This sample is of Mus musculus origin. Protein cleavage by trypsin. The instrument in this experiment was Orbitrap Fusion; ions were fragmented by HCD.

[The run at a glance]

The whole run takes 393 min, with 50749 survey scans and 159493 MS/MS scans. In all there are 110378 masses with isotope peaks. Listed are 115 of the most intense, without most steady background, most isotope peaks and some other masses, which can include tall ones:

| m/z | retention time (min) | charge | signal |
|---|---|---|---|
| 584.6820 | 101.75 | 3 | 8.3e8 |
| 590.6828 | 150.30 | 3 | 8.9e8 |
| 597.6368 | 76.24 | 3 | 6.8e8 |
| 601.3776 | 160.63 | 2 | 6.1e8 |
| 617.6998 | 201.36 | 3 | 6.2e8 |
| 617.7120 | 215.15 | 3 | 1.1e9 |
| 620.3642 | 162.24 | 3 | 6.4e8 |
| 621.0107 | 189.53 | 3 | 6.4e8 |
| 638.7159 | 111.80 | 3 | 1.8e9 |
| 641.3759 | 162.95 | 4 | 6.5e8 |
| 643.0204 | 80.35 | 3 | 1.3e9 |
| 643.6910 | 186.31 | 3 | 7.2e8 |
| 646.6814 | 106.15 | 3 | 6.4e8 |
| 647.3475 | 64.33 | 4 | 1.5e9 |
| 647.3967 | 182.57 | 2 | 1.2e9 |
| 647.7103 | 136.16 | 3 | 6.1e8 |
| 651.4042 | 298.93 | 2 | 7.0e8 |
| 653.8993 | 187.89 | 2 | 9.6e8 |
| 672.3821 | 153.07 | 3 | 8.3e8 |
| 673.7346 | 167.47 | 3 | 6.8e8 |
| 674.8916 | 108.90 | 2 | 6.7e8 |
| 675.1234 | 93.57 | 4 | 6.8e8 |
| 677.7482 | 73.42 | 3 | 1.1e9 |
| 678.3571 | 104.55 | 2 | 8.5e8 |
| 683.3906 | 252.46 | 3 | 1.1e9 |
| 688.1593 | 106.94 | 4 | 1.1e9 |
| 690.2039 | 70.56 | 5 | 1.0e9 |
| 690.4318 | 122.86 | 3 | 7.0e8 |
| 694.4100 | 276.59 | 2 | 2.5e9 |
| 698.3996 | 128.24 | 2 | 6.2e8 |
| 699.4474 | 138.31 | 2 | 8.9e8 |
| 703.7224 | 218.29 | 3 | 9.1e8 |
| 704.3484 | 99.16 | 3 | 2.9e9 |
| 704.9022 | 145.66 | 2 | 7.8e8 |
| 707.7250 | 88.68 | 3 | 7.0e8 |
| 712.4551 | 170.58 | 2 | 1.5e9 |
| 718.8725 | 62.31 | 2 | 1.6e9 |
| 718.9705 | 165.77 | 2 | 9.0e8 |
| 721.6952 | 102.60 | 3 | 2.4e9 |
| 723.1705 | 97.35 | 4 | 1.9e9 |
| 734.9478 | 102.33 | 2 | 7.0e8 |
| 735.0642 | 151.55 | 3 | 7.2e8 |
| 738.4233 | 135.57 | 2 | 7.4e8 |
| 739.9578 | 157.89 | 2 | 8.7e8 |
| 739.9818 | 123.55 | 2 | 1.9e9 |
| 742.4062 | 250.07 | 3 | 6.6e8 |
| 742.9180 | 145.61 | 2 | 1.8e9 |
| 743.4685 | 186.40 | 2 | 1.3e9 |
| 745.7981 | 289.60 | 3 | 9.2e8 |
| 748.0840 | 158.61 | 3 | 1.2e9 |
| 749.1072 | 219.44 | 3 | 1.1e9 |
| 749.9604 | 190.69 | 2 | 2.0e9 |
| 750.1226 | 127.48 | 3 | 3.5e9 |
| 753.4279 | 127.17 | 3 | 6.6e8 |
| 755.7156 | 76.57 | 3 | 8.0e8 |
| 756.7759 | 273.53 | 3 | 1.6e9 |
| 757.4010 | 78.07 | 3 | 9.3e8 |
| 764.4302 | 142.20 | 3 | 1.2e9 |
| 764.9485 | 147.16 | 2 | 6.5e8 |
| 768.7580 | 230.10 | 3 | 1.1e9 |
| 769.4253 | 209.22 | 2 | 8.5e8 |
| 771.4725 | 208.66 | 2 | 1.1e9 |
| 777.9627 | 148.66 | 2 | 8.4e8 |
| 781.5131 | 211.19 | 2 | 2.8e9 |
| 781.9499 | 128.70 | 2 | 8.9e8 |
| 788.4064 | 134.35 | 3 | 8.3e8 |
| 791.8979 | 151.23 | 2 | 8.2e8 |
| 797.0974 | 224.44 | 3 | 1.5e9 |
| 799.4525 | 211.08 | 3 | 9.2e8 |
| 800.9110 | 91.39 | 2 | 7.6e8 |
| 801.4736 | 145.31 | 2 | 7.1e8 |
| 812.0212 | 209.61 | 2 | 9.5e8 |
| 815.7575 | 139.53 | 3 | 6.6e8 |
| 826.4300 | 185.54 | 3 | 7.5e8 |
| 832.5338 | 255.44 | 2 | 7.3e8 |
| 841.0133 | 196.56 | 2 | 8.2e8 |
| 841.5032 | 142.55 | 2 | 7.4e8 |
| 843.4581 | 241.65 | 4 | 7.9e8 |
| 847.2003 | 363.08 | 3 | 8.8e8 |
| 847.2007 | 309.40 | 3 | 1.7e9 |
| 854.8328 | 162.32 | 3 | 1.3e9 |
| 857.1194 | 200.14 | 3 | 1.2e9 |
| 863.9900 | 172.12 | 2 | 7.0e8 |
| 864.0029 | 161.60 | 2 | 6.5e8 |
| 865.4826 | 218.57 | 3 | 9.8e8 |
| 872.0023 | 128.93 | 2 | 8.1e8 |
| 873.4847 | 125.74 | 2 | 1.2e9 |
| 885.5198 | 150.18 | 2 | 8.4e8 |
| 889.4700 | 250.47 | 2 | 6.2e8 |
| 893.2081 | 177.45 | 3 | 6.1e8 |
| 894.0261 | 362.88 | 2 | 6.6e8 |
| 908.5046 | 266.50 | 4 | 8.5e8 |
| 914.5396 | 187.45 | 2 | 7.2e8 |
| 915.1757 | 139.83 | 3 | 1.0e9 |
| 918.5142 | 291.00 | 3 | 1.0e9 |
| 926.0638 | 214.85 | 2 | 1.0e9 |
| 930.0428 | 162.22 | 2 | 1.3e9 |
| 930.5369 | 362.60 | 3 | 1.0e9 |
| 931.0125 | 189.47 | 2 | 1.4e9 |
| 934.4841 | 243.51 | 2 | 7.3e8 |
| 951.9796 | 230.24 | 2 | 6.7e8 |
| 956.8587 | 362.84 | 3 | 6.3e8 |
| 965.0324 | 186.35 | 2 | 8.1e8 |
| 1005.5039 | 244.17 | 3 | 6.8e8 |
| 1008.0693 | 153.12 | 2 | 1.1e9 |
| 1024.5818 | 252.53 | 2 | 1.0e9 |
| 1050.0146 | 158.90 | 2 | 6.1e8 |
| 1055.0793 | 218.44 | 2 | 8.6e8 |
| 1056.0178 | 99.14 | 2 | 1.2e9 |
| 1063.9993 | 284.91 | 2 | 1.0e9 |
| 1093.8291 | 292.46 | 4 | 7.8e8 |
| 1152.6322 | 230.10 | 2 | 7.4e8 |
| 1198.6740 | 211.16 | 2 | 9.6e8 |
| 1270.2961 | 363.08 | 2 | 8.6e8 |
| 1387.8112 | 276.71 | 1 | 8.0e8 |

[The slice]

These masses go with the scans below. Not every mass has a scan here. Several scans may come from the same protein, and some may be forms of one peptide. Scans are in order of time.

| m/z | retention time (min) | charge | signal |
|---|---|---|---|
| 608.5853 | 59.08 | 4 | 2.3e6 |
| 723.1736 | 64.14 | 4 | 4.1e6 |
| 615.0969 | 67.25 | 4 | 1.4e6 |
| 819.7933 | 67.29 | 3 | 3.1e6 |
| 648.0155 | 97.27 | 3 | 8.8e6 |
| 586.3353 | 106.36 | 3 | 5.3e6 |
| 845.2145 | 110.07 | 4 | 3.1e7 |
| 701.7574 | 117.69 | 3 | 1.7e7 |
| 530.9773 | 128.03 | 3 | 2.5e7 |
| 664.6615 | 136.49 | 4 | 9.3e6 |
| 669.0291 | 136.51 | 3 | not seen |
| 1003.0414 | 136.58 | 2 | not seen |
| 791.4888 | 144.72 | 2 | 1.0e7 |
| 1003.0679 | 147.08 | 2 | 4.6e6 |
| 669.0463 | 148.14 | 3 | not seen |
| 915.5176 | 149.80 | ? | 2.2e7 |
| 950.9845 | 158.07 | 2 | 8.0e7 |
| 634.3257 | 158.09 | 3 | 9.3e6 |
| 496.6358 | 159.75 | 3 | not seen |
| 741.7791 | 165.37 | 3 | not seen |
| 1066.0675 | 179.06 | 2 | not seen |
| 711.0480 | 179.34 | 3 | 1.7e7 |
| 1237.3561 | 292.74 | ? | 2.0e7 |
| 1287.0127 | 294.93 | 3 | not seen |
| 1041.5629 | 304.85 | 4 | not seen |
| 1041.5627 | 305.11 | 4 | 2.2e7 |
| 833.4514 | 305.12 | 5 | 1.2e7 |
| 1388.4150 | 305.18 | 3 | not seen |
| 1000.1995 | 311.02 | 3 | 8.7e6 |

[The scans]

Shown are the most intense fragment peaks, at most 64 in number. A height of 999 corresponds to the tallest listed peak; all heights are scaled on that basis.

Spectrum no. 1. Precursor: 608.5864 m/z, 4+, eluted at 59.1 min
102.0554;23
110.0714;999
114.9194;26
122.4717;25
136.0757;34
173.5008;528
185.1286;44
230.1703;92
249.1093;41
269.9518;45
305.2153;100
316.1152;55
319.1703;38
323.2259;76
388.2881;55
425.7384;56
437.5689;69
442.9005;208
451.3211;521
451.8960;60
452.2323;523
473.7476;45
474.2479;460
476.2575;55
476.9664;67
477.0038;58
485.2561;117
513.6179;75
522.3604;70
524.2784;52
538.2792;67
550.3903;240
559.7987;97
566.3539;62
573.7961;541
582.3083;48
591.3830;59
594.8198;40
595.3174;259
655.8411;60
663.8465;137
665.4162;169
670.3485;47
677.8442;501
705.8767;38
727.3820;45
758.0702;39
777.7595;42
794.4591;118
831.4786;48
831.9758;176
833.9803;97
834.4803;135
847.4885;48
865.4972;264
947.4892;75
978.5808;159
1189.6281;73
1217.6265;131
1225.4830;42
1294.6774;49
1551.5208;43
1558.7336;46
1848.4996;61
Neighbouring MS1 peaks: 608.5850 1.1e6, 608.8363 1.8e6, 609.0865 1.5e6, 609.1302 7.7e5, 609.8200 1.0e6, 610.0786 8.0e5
Likeliest peptide: (tmtpro)-RNEQN(deam)GAAAHVIAEDVK(tmtpro)
Certainty: 0.90
Also possible: (tmtpro)-RN(deam)EQNGAAAHVIAEDVK(tmtpro), probability 0.05
Protein: DNA-directed RNA polymerase II subunit RPB1 (Polr2a, P08775)
Labelled peaks, assuming the first: y(1) (451.3211) | y(2) (550.3903) | y(3) (665.4162) | y(4) (794.4591) | y(5) (865.4972) | y(6) (978.5808) | b(5) (947.4892) | b(5) 2+ (474.2479) | b(7) 2+ (538.2792) | b(8) 2+ (573.7961) | b(9) (1217.6265) | b(10) 2+ (677.8442) | b(10) 3+ (452.2323) | b(11) 2+ (727.3820) | b(11) 3+ (485.2561) | y(5)-H2O (847.4885) | a(9) (1189.6281) | int IA (185.1286) | int AED (316.1152) | imm(E) (102.0554) | imm(H) (110.0714) | cleaved tag (305.2153)

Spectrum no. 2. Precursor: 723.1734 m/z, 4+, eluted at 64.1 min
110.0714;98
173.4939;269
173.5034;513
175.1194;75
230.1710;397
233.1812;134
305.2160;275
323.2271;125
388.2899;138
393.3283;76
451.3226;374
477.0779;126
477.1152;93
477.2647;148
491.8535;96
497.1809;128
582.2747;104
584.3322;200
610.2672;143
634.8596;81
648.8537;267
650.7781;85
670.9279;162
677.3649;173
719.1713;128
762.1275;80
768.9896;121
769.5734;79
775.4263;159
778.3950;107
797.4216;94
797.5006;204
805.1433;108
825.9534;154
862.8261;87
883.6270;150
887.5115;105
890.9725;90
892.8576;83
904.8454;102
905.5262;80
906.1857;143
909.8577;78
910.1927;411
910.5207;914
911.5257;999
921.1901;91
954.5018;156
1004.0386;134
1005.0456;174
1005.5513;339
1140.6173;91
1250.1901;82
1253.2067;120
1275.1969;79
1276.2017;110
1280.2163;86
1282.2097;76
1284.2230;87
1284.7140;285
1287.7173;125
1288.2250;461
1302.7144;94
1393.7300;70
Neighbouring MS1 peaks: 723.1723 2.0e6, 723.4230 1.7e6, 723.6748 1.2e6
Likeliest peptide: (tmtpro)-GDEK(tmtpro)EEGPVTEQVK(tmtpro)K(tmtpro)
Certainty: 0.99
Also possible: none
Protein: Ataxin-2-like protein (Atxn2l, Q7TQH0)
Labelled peaks: y(1) (451.3226) | y(2) (883.6270) | y(3) 2+ (491.8535) | y(6) 2+ (670.9279) | y(8) 2+ (768.9896) | y(9) 2+ (797.5006) | y(12) 3+ (762.1275) | y(13) 3+ (805.1433) | b(2) (477.2647) | b(5) 2+ (584.3322) | b(6) 2+ (648.8537) | b(7) 2+ (677.3649) | b(9) 2+ (775.4263) | b(10) 2+ (825.9534) | b(12) 2+ (954.5018) | b(13) 2+ (1004.0386) | cleaved tag (305.2160)

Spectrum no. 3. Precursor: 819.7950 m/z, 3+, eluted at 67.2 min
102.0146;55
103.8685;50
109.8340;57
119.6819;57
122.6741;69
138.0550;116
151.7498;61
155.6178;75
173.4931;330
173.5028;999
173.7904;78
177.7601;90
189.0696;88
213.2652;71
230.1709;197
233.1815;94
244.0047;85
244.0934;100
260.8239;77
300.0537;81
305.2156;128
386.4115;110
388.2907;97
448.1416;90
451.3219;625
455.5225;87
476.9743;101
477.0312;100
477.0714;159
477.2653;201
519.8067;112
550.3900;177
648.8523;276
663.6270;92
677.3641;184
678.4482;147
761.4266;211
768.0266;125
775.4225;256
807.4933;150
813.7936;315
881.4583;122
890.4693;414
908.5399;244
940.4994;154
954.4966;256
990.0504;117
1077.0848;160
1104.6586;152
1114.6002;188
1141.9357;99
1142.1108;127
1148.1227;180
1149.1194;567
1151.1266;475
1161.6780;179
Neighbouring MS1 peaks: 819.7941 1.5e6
Compared with scan 2, this peptide measures about 432.30 Da lighter. The peaks in common include that scan's b(2), b(6) 2+, b(7) 2+, b(9) 2+, b(12) 2+ and y(1).
Likeliest peptide: (tmtpro)-GDEK(tmtpro)EEGPVTEQVK(tmtpro)
Certainty: 0.99
Also possible: none
Protein: Ataxin-2-like protein (Atxn2l, Q7TQH0)
Labelled peaks: y(1) (451.3219) | y(2) (550.3900) | y(3) (678.4482) | y(4) (807.4933) | y(5) (908.5399) | y(7) (1104.6586) | y(8) (1161.6780) | b(2) (477.2653) | b(4) 2+ (519.8067) | b(6) 2+ (648.8523) | b(7) 2+ (677.3641) | b(9) 2+ (775.4225) | b(11) 2+ (890.4693) | b(12) 2+ (954.4966) | b(11)-H2O 2+ (881.4583) | precursor-H2O 3+ (813.7936) | cleaved tag (305.2156)

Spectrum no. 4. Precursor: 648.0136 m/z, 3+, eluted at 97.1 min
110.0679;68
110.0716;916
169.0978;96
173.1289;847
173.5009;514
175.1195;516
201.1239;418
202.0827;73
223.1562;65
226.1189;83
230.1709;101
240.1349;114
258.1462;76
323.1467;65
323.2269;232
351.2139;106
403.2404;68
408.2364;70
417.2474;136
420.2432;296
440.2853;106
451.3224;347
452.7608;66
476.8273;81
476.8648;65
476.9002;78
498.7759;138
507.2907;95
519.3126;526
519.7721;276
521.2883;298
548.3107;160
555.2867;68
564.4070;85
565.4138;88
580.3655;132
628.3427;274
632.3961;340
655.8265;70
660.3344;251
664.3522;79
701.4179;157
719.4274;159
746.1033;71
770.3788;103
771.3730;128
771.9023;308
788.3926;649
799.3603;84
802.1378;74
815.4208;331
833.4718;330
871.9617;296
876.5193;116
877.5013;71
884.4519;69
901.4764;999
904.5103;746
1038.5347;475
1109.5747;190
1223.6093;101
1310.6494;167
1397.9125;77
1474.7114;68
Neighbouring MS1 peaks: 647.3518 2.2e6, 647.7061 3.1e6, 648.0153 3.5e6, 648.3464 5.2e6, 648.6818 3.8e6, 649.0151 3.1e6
Likeliest peptide: (tmtpro)-DVLSNAHIQNELER
Certainty: 0.99
Also possible: none
Protein: DNA-directed RNA polymerase II subunit RPB1 (Polr2a, P08775)
Labelled peaks: y(1) (175.1195) | y(3) (417.2474) | y(5) (660.3344) | y(6) (788.3926) | y(7) (901.4764) | y(8) (1038.5347) | y(8) 2+ (519.7721) | y(9) (1109.5747) | y(9) 2+ (555.2867) | y(10) (1223.6093) | y(11) (1310.6494) | y(11) 2+ (655.8265) | b(1) (420.2432) | b(2) (519.3126) | b(3) (632.3961) | b(4) (719.4274) | b(5) (833.4718) | b(6) (904.5103) | b(7) 2+ (521.2883) | y(6)-H2O (770.3788) | y(6)-NH3 (771.3730) | b(4)-H2O (701.4179) | a(6) (876.5193) | int LS-CO (173.1289) | int LS (201.1239) | int SN (202.0827) | int NAH (323.1467) | imm(H) (110.0716)

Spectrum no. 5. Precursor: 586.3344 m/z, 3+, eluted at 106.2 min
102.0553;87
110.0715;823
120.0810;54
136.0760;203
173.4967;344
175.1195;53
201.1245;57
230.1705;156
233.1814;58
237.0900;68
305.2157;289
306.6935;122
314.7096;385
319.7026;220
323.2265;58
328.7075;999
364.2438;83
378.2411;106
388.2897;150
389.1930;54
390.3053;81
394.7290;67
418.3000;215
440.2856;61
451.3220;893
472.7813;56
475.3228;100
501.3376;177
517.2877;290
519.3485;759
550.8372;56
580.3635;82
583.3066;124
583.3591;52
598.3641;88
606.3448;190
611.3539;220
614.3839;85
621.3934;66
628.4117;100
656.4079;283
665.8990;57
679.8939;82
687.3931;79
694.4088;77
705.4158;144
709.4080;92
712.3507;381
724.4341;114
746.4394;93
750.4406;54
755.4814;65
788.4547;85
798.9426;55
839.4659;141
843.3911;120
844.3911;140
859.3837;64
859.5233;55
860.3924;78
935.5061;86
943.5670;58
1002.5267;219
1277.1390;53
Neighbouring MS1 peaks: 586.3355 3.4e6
Likeliest peptide: (tmtpro)-LTHVYDLC(cam)K(tmtpro)
Certainty: 0.99
Also possible: none
Protein: DNA-directed RNA polymerase II subunit RPB1 (Polr2a, P08775)
Labelled peaks: y(1) (451.3220) | y(2) (611.3539) | y(3) (724.4341) | y(4) (839.4659) | y(5) (1002.5267) | b(1) (418.3000) | b(2) (519.3485) | b(3) (656.4079) | b(3) 2+ (328.7075) | b(4) (755.4814) | b(4) 2+ (378.2411) | b(6) 2+ (517.2877) | b(2)-H2O (501.3376) | b(3)-H2O 2+ (319.7026) | a(1) (390.3053) | a(3) (628.4117) | imm(H) (110.0715) | imm(Y) (136.0760) | cleaved tag (305.2157)

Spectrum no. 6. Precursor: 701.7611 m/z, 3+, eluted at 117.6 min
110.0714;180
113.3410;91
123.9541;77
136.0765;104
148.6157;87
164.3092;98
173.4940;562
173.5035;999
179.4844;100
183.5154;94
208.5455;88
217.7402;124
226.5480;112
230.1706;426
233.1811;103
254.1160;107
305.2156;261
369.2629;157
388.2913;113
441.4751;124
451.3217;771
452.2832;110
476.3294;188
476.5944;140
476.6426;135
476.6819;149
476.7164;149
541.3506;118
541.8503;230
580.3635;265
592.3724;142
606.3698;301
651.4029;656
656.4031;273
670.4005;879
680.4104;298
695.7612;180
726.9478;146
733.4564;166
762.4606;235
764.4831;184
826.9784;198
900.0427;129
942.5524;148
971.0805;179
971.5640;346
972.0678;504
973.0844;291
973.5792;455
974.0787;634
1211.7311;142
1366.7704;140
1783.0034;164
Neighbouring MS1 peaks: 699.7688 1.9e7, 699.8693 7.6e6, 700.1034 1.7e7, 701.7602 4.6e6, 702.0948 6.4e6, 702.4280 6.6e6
Likeliest peptide: (tmtpro)-K(tmtpro)LTMEQIAEK(tmtpro)
Certainty: 0.99
Also possible: none
Protein: DNA-directed RNA polymerase II subunit RPB1 (Polr2a, P08775)
Labelled peaks: y(1) (451.3217) | y(2) (580.3635) | y(3) (651.4029) | y(4) (764.4831) | y(9) (1366.7704) | b(1) 2+ (369.2629) | b(3) 2+ (476.3294) | b(4) 2+ (541.8503) | b(5) (1211.7311) | b(5) 2+ (606.3698) | b(6) 2+ (670.4005) | b(7) 2+ (726.9478) | b(8) 2+ (762.4606) | b(9) 2+ (826.9784) | precursor-H2O 3+ (695.7612) | cleaved tag (305.2156)

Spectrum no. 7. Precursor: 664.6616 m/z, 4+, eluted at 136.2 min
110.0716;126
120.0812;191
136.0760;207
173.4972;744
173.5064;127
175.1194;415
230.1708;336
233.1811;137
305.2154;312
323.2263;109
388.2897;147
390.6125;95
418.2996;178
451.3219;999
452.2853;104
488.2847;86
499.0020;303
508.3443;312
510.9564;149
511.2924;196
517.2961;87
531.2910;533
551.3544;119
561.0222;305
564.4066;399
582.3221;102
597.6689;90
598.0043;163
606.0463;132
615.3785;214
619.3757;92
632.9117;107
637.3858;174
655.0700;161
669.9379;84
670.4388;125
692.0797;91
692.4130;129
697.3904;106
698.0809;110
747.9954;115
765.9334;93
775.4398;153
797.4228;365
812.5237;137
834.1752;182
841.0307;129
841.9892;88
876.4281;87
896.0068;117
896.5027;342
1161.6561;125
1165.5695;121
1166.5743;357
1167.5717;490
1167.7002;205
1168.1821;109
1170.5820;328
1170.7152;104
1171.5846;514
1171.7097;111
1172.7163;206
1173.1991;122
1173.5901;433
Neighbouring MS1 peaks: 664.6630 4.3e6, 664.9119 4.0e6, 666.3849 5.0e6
Likeliest peptide: (tmtpro)-K(tmtpro)K(tmtpro)PLDGEYFTLK(tmtpro)
Certainty: 0.98
Also possible: none
Protein: Cellular tumor antigen p53 (Tp53, P02340)
Labelled peaks: y(1) (451.3219) | y(2) (564.4066) | y(4) (812.5237) | y(7) (1161.6561) | b(2) 3+ (390.6125) | b(5) 2+ (747.9954) | b(5) 3+ (499.0020) | b(7) 2+ (841.0307) | b(7) 3+ (561.0222) | b(8) 3+ (615.3785) | b(10) 3+ (698.0809) | imm(F) (120.0812) | imm(Y) (136.0760) | cleaved tag (305.2154)

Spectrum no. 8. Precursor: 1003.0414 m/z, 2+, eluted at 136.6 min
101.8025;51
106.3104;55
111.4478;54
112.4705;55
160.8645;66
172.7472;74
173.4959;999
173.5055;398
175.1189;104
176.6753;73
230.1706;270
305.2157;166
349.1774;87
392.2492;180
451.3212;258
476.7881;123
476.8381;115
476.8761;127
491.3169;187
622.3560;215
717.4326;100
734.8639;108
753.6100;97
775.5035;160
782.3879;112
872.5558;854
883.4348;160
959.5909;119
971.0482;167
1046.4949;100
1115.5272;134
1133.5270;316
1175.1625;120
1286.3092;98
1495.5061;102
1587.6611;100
Likeliest peptide: (tmtpro)-SVMC(cam)TYSPPLNK(tmtpro)
Certainty: 0.99
Also possible: none
Protein: Cellular tumor antigen p53 (Tp53, P02340)
Labelled peaks: y(1) (451.3212) | y(4) (775.5035) | y(5) (872.5558) | y(6) (959.5909) | b(1) (392.2492) | b(2) (491.3169) | b(3) (622.3560) | b(4) (782.3879) | b(5) (883.4348) | b(6) (1046.4949) | b(7) (1133.5270) | b(7)-H2O (1115.5272) | cleaved tag (305.2157)

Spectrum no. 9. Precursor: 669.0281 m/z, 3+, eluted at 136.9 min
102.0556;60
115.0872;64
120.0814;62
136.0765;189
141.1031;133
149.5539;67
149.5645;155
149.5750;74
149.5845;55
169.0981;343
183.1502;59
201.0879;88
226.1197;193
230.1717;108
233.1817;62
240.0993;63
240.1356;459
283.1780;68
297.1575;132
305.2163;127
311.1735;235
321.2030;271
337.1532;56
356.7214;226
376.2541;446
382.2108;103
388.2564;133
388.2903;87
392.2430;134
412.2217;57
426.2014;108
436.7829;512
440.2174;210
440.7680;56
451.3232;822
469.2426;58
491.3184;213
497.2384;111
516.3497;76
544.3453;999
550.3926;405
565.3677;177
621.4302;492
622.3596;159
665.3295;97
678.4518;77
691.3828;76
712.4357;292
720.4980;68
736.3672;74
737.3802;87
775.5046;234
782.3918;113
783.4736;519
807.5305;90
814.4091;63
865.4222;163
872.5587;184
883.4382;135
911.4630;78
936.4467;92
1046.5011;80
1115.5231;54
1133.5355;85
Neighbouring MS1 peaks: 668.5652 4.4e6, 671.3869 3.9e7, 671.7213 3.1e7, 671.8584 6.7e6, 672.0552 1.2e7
Same neutral mass as scan 8, in a different charge state and at about the same time. Recurring here: that scan's b(3), b(4), b(5), b(6), b(7), y(1), y(4) and y(5).
Likeliest peptide: (tmtpro)-SVMC(cam)TYSPPLNK(tmtpro)
Certainty: 0.99
Also possible: none
Protein: Cellular tumor antigen p53 (Tp53, P02340)
Labelled peaks: y(1) (451.3232) | y(2) (565.3677) | y(3) (678.4518) | y(4) (775.5046) | y(4) 2+ (388.2564) | y(5) (872.5587) | y(5) 2+ (436.7829) | b(2) (491.3184) | b(3) (622.3596) | b(4) (782.3918) | b(5) (883.4382) | b(6) (1046.5011) | b(7) (1133.5355) | b(5)-H2O (865.4222) | b(7)-H2O (1115.5231) | imm(Y) (136.0765) | cleaved tag (305.2163)

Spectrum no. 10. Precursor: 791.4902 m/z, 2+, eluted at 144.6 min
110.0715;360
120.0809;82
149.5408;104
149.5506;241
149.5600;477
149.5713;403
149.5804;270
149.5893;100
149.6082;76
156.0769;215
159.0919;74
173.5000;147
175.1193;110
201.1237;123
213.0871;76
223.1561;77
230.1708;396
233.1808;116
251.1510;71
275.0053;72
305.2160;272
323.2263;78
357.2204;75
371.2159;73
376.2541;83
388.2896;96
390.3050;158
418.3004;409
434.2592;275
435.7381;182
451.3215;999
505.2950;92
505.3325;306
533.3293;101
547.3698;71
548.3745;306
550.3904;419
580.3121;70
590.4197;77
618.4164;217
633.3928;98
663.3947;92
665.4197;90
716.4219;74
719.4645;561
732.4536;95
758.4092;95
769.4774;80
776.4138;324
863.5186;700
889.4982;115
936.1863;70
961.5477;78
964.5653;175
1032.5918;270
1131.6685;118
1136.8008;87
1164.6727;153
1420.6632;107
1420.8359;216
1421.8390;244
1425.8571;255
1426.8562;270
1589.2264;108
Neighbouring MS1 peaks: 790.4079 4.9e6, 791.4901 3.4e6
Likeliest peptide: (tmtpro)-LSLTPTDVK(tmtpro)
Certainty: 0.99
Also possible: none
Protein: Ataxin-2-like protein (Atxn2l, Q7TQH0)
Labelled peaks: y(1) (451.3215) | y(2) (550.3904) | y(3) (665.4197) | y(5) (863.5186) | y(6) (964.5653) | y(8) (1164.6727) | b(1) (418.3004) | b(2) (505.3325) | b(3) (618.4164) | b(4) (719.4645) | b(7) (1032.5918) | b(8) (1131.6685) | a(1) (390.3050) | a(3) (590.4197) | cleaved tag (305.2160)

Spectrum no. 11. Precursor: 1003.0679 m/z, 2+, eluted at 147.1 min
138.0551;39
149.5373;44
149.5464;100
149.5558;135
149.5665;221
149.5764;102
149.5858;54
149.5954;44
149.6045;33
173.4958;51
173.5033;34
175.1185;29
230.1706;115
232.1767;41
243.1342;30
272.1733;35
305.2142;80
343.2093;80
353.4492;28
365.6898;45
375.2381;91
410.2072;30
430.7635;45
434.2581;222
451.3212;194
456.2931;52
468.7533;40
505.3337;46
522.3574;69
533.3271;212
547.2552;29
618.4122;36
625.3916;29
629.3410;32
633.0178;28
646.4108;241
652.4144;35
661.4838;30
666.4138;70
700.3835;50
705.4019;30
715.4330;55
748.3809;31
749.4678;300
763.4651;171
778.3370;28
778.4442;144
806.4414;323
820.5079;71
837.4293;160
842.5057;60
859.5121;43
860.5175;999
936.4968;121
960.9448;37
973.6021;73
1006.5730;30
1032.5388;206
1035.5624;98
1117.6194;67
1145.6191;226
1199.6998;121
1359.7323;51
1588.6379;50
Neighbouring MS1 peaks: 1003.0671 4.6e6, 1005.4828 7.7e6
Likeliest peptide: (tmtpro)-EVLC(cam)PELPPGSAK(tmtpro)
Certainty: 0.99
Also possible: none
Protein: Cellular tumor antigen p53 (Tp53, P02340)
Labelled peaks: y(1) (451.3212) | y(2) (522.3574) | y(4) (666.4138) | y(5) (763.4651) | y(6) (860.5175) | y(6) 2+ (430.7635) | y(7) (973.6021) | y(9) (1199.6998) | y(10) (1359.7323) | b(1) (434.2581) | b(2) (533.3271) | b(3) (646.4108) | b(4) (806.4414) | b(6) (1032.5388) | b(7) (1145.6191) | y(6)-H2O (842.5057) | a(2) (505.3337) | a(3) (618.4122) | a(4) (778.4442) | int EL (243.1342) | int PPGSA (410.2072) | cleaved tag (305.2142)

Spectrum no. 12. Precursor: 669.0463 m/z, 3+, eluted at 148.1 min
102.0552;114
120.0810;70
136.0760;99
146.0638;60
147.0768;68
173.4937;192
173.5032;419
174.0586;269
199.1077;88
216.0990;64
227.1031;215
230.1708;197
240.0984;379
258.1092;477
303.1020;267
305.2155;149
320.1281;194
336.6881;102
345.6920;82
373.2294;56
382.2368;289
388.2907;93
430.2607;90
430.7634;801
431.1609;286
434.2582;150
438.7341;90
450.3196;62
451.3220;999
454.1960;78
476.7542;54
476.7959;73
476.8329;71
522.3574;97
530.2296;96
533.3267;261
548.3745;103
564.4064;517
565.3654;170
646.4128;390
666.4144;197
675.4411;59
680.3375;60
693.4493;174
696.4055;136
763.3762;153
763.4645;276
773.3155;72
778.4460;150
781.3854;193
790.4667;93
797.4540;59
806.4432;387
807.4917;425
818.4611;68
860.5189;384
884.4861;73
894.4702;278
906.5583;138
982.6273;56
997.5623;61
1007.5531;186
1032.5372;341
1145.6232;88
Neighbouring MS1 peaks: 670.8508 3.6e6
The same neutral mass as scan 11, at another charge. Shared peaks include that scan's b(6), b(7), y(1), y(2), y(4), y(5), y(6) and y(6) 2+.
Likeliest peptide: (tmtpro)-EVLC(cam)PELPPGSAK(tmtpro)
Certainty: 0.99
Also possible: none
Protein: Cellular tumor antigen p53 (Tp53, P02340)
Labelled peaks: y(1) (451.3220) | y(2) (522.3574) | y(4) (666.4144) | y(5) (763.4645) | y(5) 2+ (382.2368) | y(6) (860.5189) | y(6) 2+ (430.7634) | b(1) (434.2582) | b(2) (533.3267) | b(3) (646.4128) | b(4) (806.4432) | b(6) (1032.5372) | b(7) (1145.6232) | y(5)-H2O 2+ (373.2294) | a(4) (778.4460) | int GSA (216.0990) | imm(E) (102.0552) | cleaved tag (305.2155)

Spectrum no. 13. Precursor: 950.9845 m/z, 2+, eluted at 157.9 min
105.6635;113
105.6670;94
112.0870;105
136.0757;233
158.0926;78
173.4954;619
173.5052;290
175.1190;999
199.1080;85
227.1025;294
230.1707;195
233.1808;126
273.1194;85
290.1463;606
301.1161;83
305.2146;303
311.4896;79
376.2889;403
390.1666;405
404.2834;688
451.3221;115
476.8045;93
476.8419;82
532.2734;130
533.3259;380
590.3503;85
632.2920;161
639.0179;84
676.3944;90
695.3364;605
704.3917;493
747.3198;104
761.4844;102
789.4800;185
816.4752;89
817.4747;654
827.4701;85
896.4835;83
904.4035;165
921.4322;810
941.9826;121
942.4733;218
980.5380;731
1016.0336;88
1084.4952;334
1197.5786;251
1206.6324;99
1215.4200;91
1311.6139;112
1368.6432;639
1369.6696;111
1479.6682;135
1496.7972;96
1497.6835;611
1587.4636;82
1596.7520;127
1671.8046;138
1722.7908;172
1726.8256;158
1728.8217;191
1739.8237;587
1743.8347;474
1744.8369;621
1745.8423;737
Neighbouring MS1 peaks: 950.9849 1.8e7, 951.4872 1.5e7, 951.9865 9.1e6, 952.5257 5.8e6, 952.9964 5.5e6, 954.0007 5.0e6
Likeliest peptide: (tmtpro)-VEGNLYPEYLEDR
Certainty: 0.99
Also possible: none
Protein: Cellular tumor antigen p53 (Tp53, P02340)
Labelled peaks: y(1) (175.1190) | y(2) (290.1463) | y(4) (532.2734) | y(5) (695.3364) | y(7) (921.4322) | y(8) (1084.4952) | y(9) (1197.5786) | y(10) (1311.6139) | y(11) (1368.6432) | y(12) (1497.6835) | b(1) (404.2834) | b(2) (533.3259) | b(3) (590.3503) | b(4) (704.3917) | b(5) (817.4747) | b(6) (980.5380) | b(8) (1206.6324) | y(1)-NH3 (158.0926) | y(2)-NH3 (273.1194) | y(7)-NH3 (904.4035) | y(12)-H2O (1479.6682) | a(1) (376.2889) | a(4) (676.3944) | a(5) (789.4800) | precursor-H2O 2+ (941.9826) | precursor-NH3 2+ (942.4733) | int PE-CO (199.1080) | int PE (227.1025) | int EGN (301.1161) | int YPE (390.1666) | int PEYLE (632.2920) | int PEYLED (747.3198) | imm(R-NH3) (112.0870) | imm(Y) (136.0757) | cleaved tag (305.2146)

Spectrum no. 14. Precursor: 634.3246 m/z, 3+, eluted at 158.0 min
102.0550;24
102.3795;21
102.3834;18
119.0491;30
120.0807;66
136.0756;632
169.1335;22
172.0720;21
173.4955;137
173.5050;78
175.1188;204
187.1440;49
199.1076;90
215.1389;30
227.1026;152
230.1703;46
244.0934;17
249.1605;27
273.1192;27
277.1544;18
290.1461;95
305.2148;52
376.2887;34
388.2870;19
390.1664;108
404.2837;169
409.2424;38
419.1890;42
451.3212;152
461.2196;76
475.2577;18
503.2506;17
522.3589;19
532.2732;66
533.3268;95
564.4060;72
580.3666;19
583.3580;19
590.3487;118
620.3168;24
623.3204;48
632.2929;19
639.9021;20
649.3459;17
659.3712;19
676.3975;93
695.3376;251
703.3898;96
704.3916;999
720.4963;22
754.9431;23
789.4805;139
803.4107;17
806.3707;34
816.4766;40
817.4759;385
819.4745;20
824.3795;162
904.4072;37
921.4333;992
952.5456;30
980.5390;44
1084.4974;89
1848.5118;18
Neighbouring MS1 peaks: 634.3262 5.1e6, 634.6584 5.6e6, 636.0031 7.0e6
Same neutral mass as scan 13, in a different charge state and at about the same time. Shared peaks include scan 13's b(5), b(6), y(1), y(2), y(4), y(5), y(7) and y(8).
Likeliest peptide: (tmtpro)-VEGNLYPEYLEDR
Certainty: 0.99
Also possible: none
Protein: Cellular tumor antigen p53 (Tp53, P02340)
Labelled peaks: y(1) (175.1188) | y(2) (290.1461) | y(3) (419.1890) | y(4) (532.2732) | y(5) (695.3376) | y(6) (824.3795) | y(7) (921.4333) | y(7) 2+ (461.2196) | y(8) (1084.4974) | b(1) (404.2837) | b(2) (533.3268) | b(3) (590.3487) | b(4) (704.3916) | b(5) (817.4759) | b(6) (980.5390) | y(2)-NH3 (273.1192) | y(6)-H2O (806.3707) | y(7)-NH3 (904.4072) | a(1) (376.2887) | a(4) (676.3975) | a(5) (789.4805) | a(6) (952.5456) | int GN (172.0720) | int PE-CO (199.1076) | int PE (227.1026) | int LY-CO (249.1605) | int LY (277.1544) | int YPE (390.1664) | int LYPE (503.2506) | int PEYLE (632.2929) | imm(E) (102.0550) | imm(Y) (136.0756) | cleaved tag (305.2148)

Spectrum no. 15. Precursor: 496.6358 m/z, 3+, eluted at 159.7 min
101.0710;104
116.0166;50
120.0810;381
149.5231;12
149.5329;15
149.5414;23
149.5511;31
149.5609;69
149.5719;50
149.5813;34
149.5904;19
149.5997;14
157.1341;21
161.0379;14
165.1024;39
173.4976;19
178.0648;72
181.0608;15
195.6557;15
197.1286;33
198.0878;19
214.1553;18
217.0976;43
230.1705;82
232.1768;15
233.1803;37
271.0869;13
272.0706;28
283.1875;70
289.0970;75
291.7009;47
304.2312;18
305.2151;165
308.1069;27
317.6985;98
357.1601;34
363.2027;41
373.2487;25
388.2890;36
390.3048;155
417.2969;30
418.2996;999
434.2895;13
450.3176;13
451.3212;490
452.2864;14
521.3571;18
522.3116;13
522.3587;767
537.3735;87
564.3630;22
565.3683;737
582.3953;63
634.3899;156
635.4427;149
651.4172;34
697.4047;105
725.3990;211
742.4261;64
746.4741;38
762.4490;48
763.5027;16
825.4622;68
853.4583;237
Likeliest peptide: (tmtpro)-LFC(cam)QLAK(tmtpro)
Certainty: 0.99
Also possible: none
Protein: Cellular tumor antigen p53 (Tp53, P02340)
Labelled peaks: y(1) (451.3212) | y(2) (522.3587) | y(3) (635.4427) | y(4) (763.5027) | b(1) (418.2996) | b(2) (565.3683) | b(3) (725.3990) | b(4) (853.4583) | y(4)-NH3 (746.4741) | a(1) (390.3048) | a(2) (537.3735) | a(3) (697.4047) | a(4) (825.4622) | int C(cam)Q (289.0970) | int FC(cam) (308.1069) | imm(Q) (101.0710) | imm(F) (120.0810) | cleaved tag (305.2151)

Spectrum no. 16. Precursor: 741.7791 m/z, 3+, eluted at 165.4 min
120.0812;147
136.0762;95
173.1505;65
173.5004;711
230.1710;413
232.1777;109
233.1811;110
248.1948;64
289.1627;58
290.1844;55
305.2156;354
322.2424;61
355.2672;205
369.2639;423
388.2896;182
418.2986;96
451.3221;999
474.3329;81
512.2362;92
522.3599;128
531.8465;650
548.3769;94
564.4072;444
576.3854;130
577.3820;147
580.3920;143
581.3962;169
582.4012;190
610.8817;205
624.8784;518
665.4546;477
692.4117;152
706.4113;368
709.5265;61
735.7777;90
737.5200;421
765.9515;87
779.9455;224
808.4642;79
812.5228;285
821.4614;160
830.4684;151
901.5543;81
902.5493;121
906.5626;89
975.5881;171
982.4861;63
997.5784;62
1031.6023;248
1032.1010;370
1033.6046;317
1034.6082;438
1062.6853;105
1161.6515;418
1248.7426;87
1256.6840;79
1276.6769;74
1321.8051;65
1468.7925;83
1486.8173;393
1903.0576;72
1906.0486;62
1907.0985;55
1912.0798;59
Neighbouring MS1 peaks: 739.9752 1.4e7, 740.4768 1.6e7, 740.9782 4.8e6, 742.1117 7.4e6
Relative to scan 7, the neutral mass is about 432.30 Da lighter. The peaks in common include that scan's y(1), y(2), y(4) and y(7). Moved by the same mass, divided by the ion's charge: scan 7's b(5) 2+ to 531.8465 (b(4) 2+ here), b(7) 2+ to 624.8784 (b(6) 2+ here).
Likeliest peptide: (tmtpro)-K(tmtpro)PLDGEYFTLK(tmtpro)
Certainty: 0.99
Also possible: none
Protein: Cellular tumor antigen p53 (Tp53, P02340)
Labelled peaks: y(1) (451.3221) | y(2) (564.4072) | y(3) (665.4546) | y(4) (812.5228) | y(5) (975.5881) | y(7) (1161.6515) | y(8) (1276.6769) | y(10) (1486.8173) | b(1) (737.5200) | b(1) 2+ (369.2639) | b(3) 2+ (474.3329) | b(4) (1062.6853) | b(4) 2+ (531.8465) | b(6) (1248.7426) | b(6) 2+ (624.8784) | b(7) 2+ (706.4113) | b(8) 2+ (779.9455) | b(9) 2+ (830.4684) | b(9)-H2O 2+ (821.4614) | a(1) (709.5265) | precursor-H2O 3+ (735.7777) | int PLDGE (512.2362) | imm(F) (120.0812) | imm(Y) (136.0762) | cleaved tag (305.2156)

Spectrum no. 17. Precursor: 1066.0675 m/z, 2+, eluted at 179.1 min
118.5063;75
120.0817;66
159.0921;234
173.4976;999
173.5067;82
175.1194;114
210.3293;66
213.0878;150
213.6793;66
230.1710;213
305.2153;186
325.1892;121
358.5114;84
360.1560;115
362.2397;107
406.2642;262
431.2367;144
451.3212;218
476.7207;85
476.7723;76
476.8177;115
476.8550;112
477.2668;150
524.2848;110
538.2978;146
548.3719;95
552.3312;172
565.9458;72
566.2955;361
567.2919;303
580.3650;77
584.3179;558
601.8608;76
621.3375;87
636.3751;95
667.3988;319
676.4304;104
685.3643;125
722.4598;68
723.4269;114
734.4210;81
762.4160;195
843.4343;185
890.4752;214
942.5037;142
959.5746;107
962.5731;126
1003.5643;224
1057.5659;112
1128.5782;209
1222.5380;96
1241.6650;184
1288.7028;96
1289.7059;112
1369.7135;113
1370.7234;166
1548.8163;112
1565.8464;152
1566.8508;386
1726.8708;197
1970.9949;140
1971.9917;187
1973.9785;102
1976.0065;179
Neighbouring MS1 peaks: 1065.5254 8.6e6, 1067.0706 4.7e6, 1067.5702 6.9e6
Likeliest peptide: (tmtpro)-TC(cam)PVQLWVSATPPAGSR
Certainty: 0.99
Also possible: none
Protein: Cellular tumor antigen p53 (Tp53, P02340)
Labelled peaks: y(1) (175.1194) | y(6) (584.3179) | y(7) (685.3643) | y(9) (843.4343) | y(10) (942.5037) | y(11) (1128.5782) | y(12) (1241.6650) | y(12) 2+ (621.3375) | y(15) (1565.8464) | b(1) (406.2642) | b(2) (566.2955) | b(4) (762.4160) | b(5) (890.4752) | b(6) (1003.5643) | b(8) (1288.7028) | y(6)-NH3 (567.2919) | y(15)-NH3 (1548.8163) | a(2) (538.2978) | a(4) (734.4210) | precursor-NH3 2+ (1057.5659) | int PVQ (325.1892) | imm(W) (159.0921) | cleaved tag (305.2153) | b(8) iso1 (1289.7059)

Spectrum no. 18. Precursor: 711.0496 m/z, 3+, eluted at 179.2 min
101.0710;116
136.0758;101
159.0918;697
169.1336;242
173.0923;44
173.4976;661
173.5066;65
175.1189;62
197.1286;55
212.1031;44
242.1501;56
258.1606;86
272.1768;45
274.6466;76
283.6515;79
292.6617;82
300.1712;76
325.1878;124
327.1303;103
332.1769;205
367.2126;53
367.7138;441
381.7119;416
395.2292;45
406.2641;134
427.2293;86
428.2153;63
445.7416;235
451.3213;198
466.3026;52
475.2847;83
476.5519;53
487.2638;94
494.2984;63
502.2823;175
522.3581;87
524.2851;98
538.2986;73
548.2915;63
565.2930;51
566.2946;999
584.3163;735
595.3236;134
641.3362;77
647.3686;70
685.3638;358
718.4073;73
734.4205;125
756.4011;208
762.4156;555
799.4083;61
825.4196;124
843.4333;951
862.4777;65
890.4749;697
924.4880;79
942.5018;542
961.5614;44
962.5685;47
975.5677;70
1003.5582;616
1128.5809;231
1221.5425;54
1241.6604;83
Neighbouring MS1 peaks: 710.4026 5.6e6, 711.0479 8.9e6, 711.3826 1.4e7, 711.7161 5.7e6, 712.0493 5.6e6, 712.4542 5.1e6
Same neutral mass as scan 17, in a different charge state and at about the same time. Recurring here: that scan's b(6), y(1), y(6), y(7), y(9), y(10), y(11) and y(12).
Likeliest peptide: (tmtpro)-TC(cam)PVQLWVSATPPAGSR
Certainty: 0.99
Also possible: none
Protein: Cellular tumor antigen p53 (Tp53, P02340)
Labelled peaks: y(1) (175.1189) | y(5) (487.2638) | y(6) (584.3163) | y(6) 2+ (292.6617) | y(7) (685.3638) | y(8) (756.4011) | y(9) (843.4333) | y(10) (942.5018) | y(11) (1128.5809) | y(12) (1241.6604) | b(1) (406.2641) | b(2) (566.2946) | b(4) (762.4156) | b(5) (890.4749) | b(6) (1003.5582) | y(9)-H2O (825.4196) | y(10)-H2O (924.4880) | a(2) (538.2986) | a(4) (734.4205) | a(5) (862.4777) | a(6) (975.5677) | int PV-CO (169.1336) | int AT (173.0923) | int PV (197.1286) | int QL (242.1501) | int LW-CO (272.1768) | int LW (300.1712) | int PVQ (325.1878) | imm(Q) (101.0710) | imm(W) (159.0918)

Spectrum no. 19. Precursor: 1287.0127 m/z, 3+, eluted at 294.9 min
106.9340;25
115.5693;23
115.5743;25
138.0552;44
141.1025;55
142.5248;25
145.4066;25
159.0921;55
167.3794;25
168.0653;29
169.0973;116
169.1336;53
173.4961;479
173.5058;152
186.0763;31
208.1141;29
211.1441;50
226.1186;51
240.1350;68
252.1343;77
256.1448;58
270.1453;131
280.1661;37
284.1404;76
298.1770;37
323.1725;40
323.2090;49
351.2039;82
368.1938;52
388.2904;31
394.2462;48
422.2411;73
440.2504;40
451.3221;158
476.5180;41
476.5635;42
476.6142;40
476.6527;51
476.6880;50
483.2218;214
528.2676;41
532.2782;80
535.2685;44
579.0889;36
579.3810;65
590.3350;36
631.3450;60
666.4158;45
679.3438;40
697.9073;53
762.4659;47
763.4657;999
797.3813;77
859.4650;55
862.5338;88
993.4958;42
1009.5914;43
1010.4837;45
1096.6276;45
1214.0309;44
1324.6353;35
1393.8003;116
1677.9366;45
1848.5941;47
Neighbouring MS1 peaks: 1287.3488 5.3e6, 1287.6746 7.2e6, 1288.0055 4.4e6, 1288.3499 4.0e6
Likeliest peptide: VSGAPAAQDPVTETPGPVAPAPATPWPLSSFVPSQK(tmtpro)
Certainty: 0.90
Also possible: none
Protein: Cellular tumor antigen p53 (Tp53, P02340)
Labelled peaks: y(1) (451.3221) | y(2) (579.3810) | y(3) (666.4158) | y(4) (763.4657) | y(5) (862.5338) | y(6) (1009.5914) | y(7) (1096.6276) | y(10) (1393.8003) | b(9) (797.3813) | b(11) (993.4958) | b(14) (1324.6353) | b(2)-H2O (169.0973) | b(3)-H2O (226.1186) | int APA (240.1350) | int PGP (252.1343) | int PAT (270.1453) | int PVT-H2O (280.1661) | int PVT (298.1770) | int PGPV (351.2039) | int PAAQ (368.1938) | int PGPVA (422.2411) | int PAAQD (483.2218) | int PVTET (528.2676) | int PLSSF (532.2782) | int PLSSFV (631.3450) | imm(W) (159.0921)

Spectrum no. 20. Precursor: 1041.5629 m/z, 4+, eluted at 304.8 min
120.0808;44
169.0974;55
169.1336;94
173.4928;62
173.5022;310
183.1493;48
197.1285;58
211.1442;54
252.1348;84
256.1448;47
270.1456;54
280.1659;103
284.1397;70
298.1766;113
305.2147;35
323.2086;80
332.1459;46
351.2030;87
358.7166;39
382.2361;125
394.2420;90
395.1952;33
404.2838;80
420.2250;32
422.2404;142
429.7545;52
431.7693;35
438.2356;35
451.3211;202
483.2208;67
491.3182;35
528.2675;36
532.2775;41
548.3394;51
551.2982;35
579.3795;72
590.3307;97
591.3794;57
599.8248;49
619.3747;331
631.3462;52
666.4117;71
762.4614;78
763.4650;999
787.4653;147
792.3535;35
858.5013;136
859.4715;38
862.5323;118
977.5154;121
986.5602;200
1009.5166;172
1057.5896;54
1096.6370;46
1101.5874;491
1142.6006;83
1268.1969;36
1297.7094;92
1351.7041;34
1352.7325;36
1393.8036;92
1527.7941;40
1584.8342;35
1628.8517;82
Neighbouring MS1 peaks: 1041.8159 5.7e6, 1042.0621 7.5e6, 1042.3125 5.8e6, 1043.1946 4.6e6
Against scan 19, this peptide measures about 304.21 Da heavier. Shared peaks include that scan's y(1), y(2), y(3), y(4), y(5), y(7) and y(10). Shifted by that mass: that scan's b(9) to 1101.5874, b(11) to 1297.7094, b(14) to 1628.8517.
Likeliest peptide: (tmtpro)-VSGAPAAQDPVTETPGPVAPAPATPWPLSSFVPSQK(tmtpro)
Certainty: 0.99
Also possible: none
Protein: Cellular tumor antigen p53 (Tp53, P02340)
Labelled peaks: y(1) (451.3211) | y(2) (579.3795) | y(3) (666.4117) | y(4) (763.4650) | y(4) 2+ (382.2361) | y(5) (862.5323) | y(5) 2+ (431.7693) | y(7) (1096.6370) | y(10) (1393.8036) | y(17) 2+ (1057.5896) | y(22) 2+ (1268.1969) | b(1) (404.2838) | b(2) (491.3182) | b(3) (548.3394) | b(4) (619.3747) | b(6) (787.4653) | b(7) (858.5013) | b(8) (986.5602) | b(9) (1101.5874) | b(11) (1297.7094) | b(13) (1527.7941) | b(14) (1628.8517) | a(4) (591.3794) | int AP (169.0974) | int PV-CO (169.1336) | int PL-CO (183.1493) | int PV (197.1285) | int PL (211.1442) | int PGP (252.1348) | int PW-CO (256.1448) | int PAT (270.1456) | int PVT-H2O (280.1659) | int PW (284.1397) | int PVT (298.1766) | int TET (332.1459) | int PGPV (351.2030) | int PGPVA (422.2404) | int PAPAT (438.2356) | int PAAQD (483.2208) | int PVTET (528.2675) | int PLSSF (532.2775) | int PLSSFV (631.3462) | imm(F) (120.0808) | cleaved tag (305.2147)

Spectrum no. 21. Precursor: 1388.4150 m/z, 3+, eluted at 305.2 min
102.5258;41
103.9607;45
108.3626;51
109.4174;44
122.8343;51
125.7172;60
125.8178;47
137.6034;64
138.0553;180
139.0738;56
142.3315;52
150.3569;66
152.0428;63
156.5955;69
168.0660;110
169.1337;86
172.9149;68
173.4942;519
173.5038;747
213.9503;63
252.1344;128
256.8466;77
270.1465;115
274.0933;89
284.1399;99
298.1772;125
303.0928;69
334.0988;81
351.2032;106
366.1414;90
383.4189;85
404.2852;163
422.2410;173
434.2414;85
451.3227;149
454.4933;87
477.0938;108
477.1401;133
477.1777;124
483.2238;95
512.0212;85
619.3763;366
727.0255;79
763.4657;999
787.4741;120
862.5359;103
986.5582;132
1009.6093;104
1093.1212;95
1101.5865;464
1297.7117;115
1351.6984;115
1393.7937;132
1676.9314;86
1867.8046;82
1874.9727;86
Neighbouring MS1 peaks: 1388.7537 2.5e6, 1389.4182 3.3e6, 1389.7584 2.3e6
The same neutral mass as scan 20, at another charge and at about the same time. Shared peaks include scan 20's b(6), b(8), b(9), b(11), y(1), y(4), y(5) and y(10).
Likeliest peptide: (tmtpro)-VSGAPAAQDPVTETPGPVAPAPATPWPLSSFVPSQK(tmtpro)
Certainty: 0.90
Also possible: none
Protein: Cellular tumor antigen p53 (Tp53, P02340)
Labelled peaks: y(1) (451.3227) | y(4) (763.4657) | y(5) (862.5359) | y(6) (1009.6093) | y(10) (1393.7937) | y(12) (1676.9314) | y(18) 2+ (1093.1212) | b(1) (404.2852) | b(4) (619.3763) | b(6) (787.4741) | b(8) (986.5582) | b(9) (1101.5865) | b(11) (1297.7117) | int PGP (252.1344) | int PAT (270.1465) | int PVT (298.1772) | int PGPV (351.2032) | int PGPVA (422.2410) | int PAAQD (483.2238)

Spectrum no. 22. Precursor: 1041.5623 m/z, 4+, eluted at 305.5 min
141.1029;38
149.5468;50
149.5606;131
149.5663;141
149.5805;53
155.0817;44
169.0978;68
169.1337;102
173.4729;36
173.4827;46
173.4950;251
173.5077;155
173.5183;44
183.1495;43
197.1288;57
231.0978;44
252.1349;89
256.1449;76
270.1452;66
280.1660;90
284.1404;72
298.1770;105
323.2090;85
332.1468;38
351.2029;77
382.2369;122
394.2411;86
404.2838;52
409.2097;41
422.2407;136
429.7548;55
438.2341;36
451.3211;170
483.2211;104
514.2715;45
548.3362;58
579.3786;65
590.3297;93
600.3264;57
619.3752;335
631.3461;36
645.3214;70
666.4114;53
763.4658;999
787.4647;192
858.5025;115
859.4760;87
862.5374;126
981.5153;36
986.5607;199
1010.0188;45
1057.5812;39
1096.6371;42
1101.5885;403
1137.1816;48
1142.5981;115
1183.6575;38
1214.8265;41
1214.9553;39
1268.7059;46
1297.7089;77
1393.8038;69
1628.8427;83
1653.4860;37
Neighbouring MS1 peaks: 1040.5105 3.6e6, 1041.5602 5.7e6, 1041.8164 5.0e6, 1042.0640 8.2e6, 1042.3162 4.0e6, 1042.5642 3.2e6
The same precursor as scan 20. Recurring here: scan 20's y(2), y(3), y(4), y(4) 2+, y(5), y(7), y(10) and y(17) 2+.
Likeliest peptide: (tmtpro)-VSGAPAAQDPVTETPGPVAPAPATPWPLSSFVPSQK(tmtpro)
Certainty: 0.99
Also possible: none
Protein: Cellular tumor antigen p53 (Tp53, P02340)
Labelled peaks: y(1) (451.3211) | y(2) (579.3786) | y(3) (666.4114) | y(4) (763.4658) | y(4) 2+ (382.2369) | y(5) (862.5374) | y(7) (1096.6371) | y(8) (1183.6575) | y(10) (1393.8038) | y(17) 2+ (1057.5812) | b(1) (404.2838) | b(3) (548.3362) | b(4) (619.3752) | b(6) (787.4647) | b(7) (858.5025) | b(8) (986.5607) | b(9) (1101.5885) | b(11) (1297.7089) | b(14) (1628.8427) | int AP-CO (141.1029) | int PG (155.0817) | int AP (169.0978) | int PV-CO (169.1337) | int PV (197.1288) | int TE (231.0978) | int PGP (252.1349) | int PW-CO (256.1449) | int PAT (270.1452) | int PVT-H2O (280.1660) | int PW (284.1404) | int PVT (298.1770) | int TET (332.1468) | int PGPV (351.2029) | int PGPVA (422.2407) | int PAPAT (438.2341) | int PAAQD (483.2211) | int PLSSFV (631.3461)

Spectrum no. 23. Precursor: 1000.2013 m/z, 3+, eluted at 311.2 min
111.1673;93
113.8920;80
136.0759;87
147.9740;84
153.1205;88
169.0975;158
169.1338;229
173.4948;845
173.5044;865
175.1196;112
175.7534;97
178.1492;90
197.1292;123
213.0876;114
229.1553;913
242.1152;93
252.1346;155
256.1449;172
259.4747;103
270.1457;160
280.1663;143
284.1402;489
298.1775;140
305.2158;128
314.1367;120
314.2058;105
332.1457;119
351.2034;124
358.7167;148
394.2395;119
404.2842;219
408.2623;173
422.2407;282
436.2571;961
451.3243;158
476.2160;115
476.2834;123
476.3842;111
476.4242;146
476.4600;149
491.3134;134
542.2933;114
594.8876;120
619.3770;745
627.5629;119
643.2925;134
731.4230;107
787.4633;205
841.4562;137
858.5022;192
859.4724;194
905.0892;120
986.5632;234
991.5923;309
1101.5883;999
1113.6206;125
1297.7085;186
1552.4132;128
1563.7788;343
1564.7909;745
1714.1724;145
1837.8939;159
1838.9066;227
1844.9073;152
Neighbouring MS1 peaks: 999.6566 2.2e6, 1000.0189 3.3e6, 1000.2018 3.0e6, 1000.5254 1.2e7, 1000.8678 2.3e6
Compared with scan 22, this peptide measures about 1164.64 Da lighter. The peaks in common include that scan's b(1), b(4), b(6), b(7), b(8), b(9) and b(11).
Likeliest peptide: (tmtpro)-VSGAPAAQDPVTETPGPVAPAPATPWPL
Certainty: 0.90
Also possible: none
Protein: Cellular tumor antigen p53 (Tp53, P02340)
Labelled peaks: y(2) (229.1553) | b(1) (404.2842) | b(2) (491.3134) | b(4) (619.3770) | b(6) (787.4633) | b(7) (858.5022) | b(8) (986.5632) | b(9) (1101.5883) | b(11) (1297.7085) | int PGP (252.1346) | int PAT (270.1457) | int PVT-H2O (280.1663) | int PVT (298.1775) | int TET-H2O (314.1367) | int TET (332.1457) | int PGPV (351.2034) | int PGPVA (422.2407) | int PVAPA (436.2571) | cleaved tag (305.2158)

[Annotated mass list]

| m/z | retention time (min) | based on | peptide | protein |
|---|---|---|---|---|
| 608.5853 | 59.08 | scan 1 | (tmtpro)-RNEQN(deam)GAAAHVIAEDVK(tmtpro) (site uncertain) | Polr2a |
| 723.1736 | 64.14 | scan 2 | (tmtpro)-GDEK(tmtpro)EEGPVTEQVK(tmtpro)K(tmtpro) | Atxn2l |
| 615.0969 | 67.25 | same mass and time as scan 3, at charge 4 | (tmtpro)-GDEK(tmtpro)EEGPVTEQVK(tmtpro) | Atxn2l |
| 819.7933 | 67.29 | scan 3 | (tmtpro)-GDEK(tmtpro)EEGPVTEQVK(tmtpro) | Atxn2l |
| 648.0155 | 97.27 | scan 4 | (tmtpro)-DVLSNAHIQNELER | Polr2a |
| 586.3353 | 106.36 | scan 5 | (tmtpro)-LTHVYDLC(cam)K(tmtpro) | Polr2a |
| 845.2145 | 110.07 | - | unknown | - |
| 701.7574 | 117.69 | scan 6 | (tmtpro)-K(tmtpro)LTMEQIAEK(tmtpro) | Polr2a |
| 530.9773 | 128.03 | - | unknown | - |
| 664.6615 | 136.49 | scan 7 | (tmtpro)-K(tmtpro)K(tmtpro)PLDGEYFTLK(tmtpro) | Tp53 |
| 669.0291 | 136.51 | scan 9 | (tmtpro)-SVMC(cam)TYSPPLNK(tmtpro) | Tp53 |
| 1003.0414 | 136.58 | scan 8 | (tmtpro)-SVMC(cam)TYSPPLNK(tmtpro) | Tp53 |
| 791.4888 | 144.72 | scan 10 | (tmtpro)-LSLTPTDVK(tmtpro) | Atxn2l |
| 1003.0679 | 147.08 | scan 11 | (tmtpro)-EVLC(cam)PELPPGSAK(tmtpro) | Tp53 |
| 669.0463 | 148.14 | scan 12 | (tmtpro)-EVLC(cam)PELPPGSAK(tmtpro) | Tp53 |
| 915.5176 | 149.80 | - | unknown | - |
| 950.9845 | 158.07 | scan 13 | (tmtpro)-VEGNLYPEYLEDR | Tp53 |
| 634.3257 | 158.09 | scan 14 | (tmtpro)-VEGNLYPEYLEDR | Tp53 |
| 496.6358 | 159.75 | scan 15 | (tmtpro)-LFC(cam)QLAK(tmtpro) | Tp53 |
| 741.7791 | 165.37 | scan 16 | (tmtpro)-K(tmtpro)PLDGEYFTLK(tmtpro) | Tp53 |
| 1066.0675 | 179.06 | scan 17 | (tmtpro)-TC(cam)PVQLWVSATPPAGSR | Tp53 |
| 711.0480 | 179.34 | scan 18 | (tmtpro)-TC(cam)PVQLWVSATPPAGSR | Tp53 |
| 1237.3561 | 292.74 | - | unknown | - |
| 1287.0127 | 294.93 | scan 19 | VSGAPAAQDPVTETPGPVAPAPATPWPLSSFVPSQK(tmtpro) | Tp53 |
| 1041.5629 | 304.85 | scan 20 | (tmtpro)-VSGAPAAQDPVTETPGPVAPAPATPWPLSSFVPSQK(tmtpro) | Tp53 |
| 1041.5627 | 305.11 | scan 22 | (tmtpro)-VSGAPAAQDPVTETPGPVAPAPATPWPLSSFVPSQK(tmtpro) | Tp53 |
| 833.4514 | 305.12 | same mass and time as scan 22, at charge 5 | (tmtpro)-VSGAPAAQDPVTETPGPVAPAPATPWPLSSFVPSQK(tmtpro) | Tp53 |
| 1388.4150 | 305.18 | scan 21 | (tmtpro)-VSGAPAAQDPVTETPGPVAPAPATPWPLSSFVPSQK(tmtpro) | Tp53 |
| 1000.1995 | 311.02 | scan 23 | (tmtpro)-VSGAPAAQDPVTETPGPVAPAPATPWPL | Tp53 |

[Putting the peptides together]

- Scans 1, 4, 5 and 6: 4 peptides of DNA-directed RNA polymerase II subunit RPB1 (Polr2a, P08775). These scans cover residues 141-149, 292-308, 941-954 and 1225-1234 of its 1970 residues.
- Scans 2, 3 and 10: 3 peptides of Ataxin-2-like protein (Atxn2l, Q7TQH0). These scans cover residues 502-510 and 645-659 of its 1049 residues.
- Scans 7, 8, 9, 11, 12, 13, 14, 15, 16, 17, 18, 19, 20, 21, 22 and 23: 9 peptides of Cellular tumor antigen p53 (Tp53, P02340). These scans cover residues 63-98, 118-153, 194-206, 290-302 and 317-328 of its 390 residues.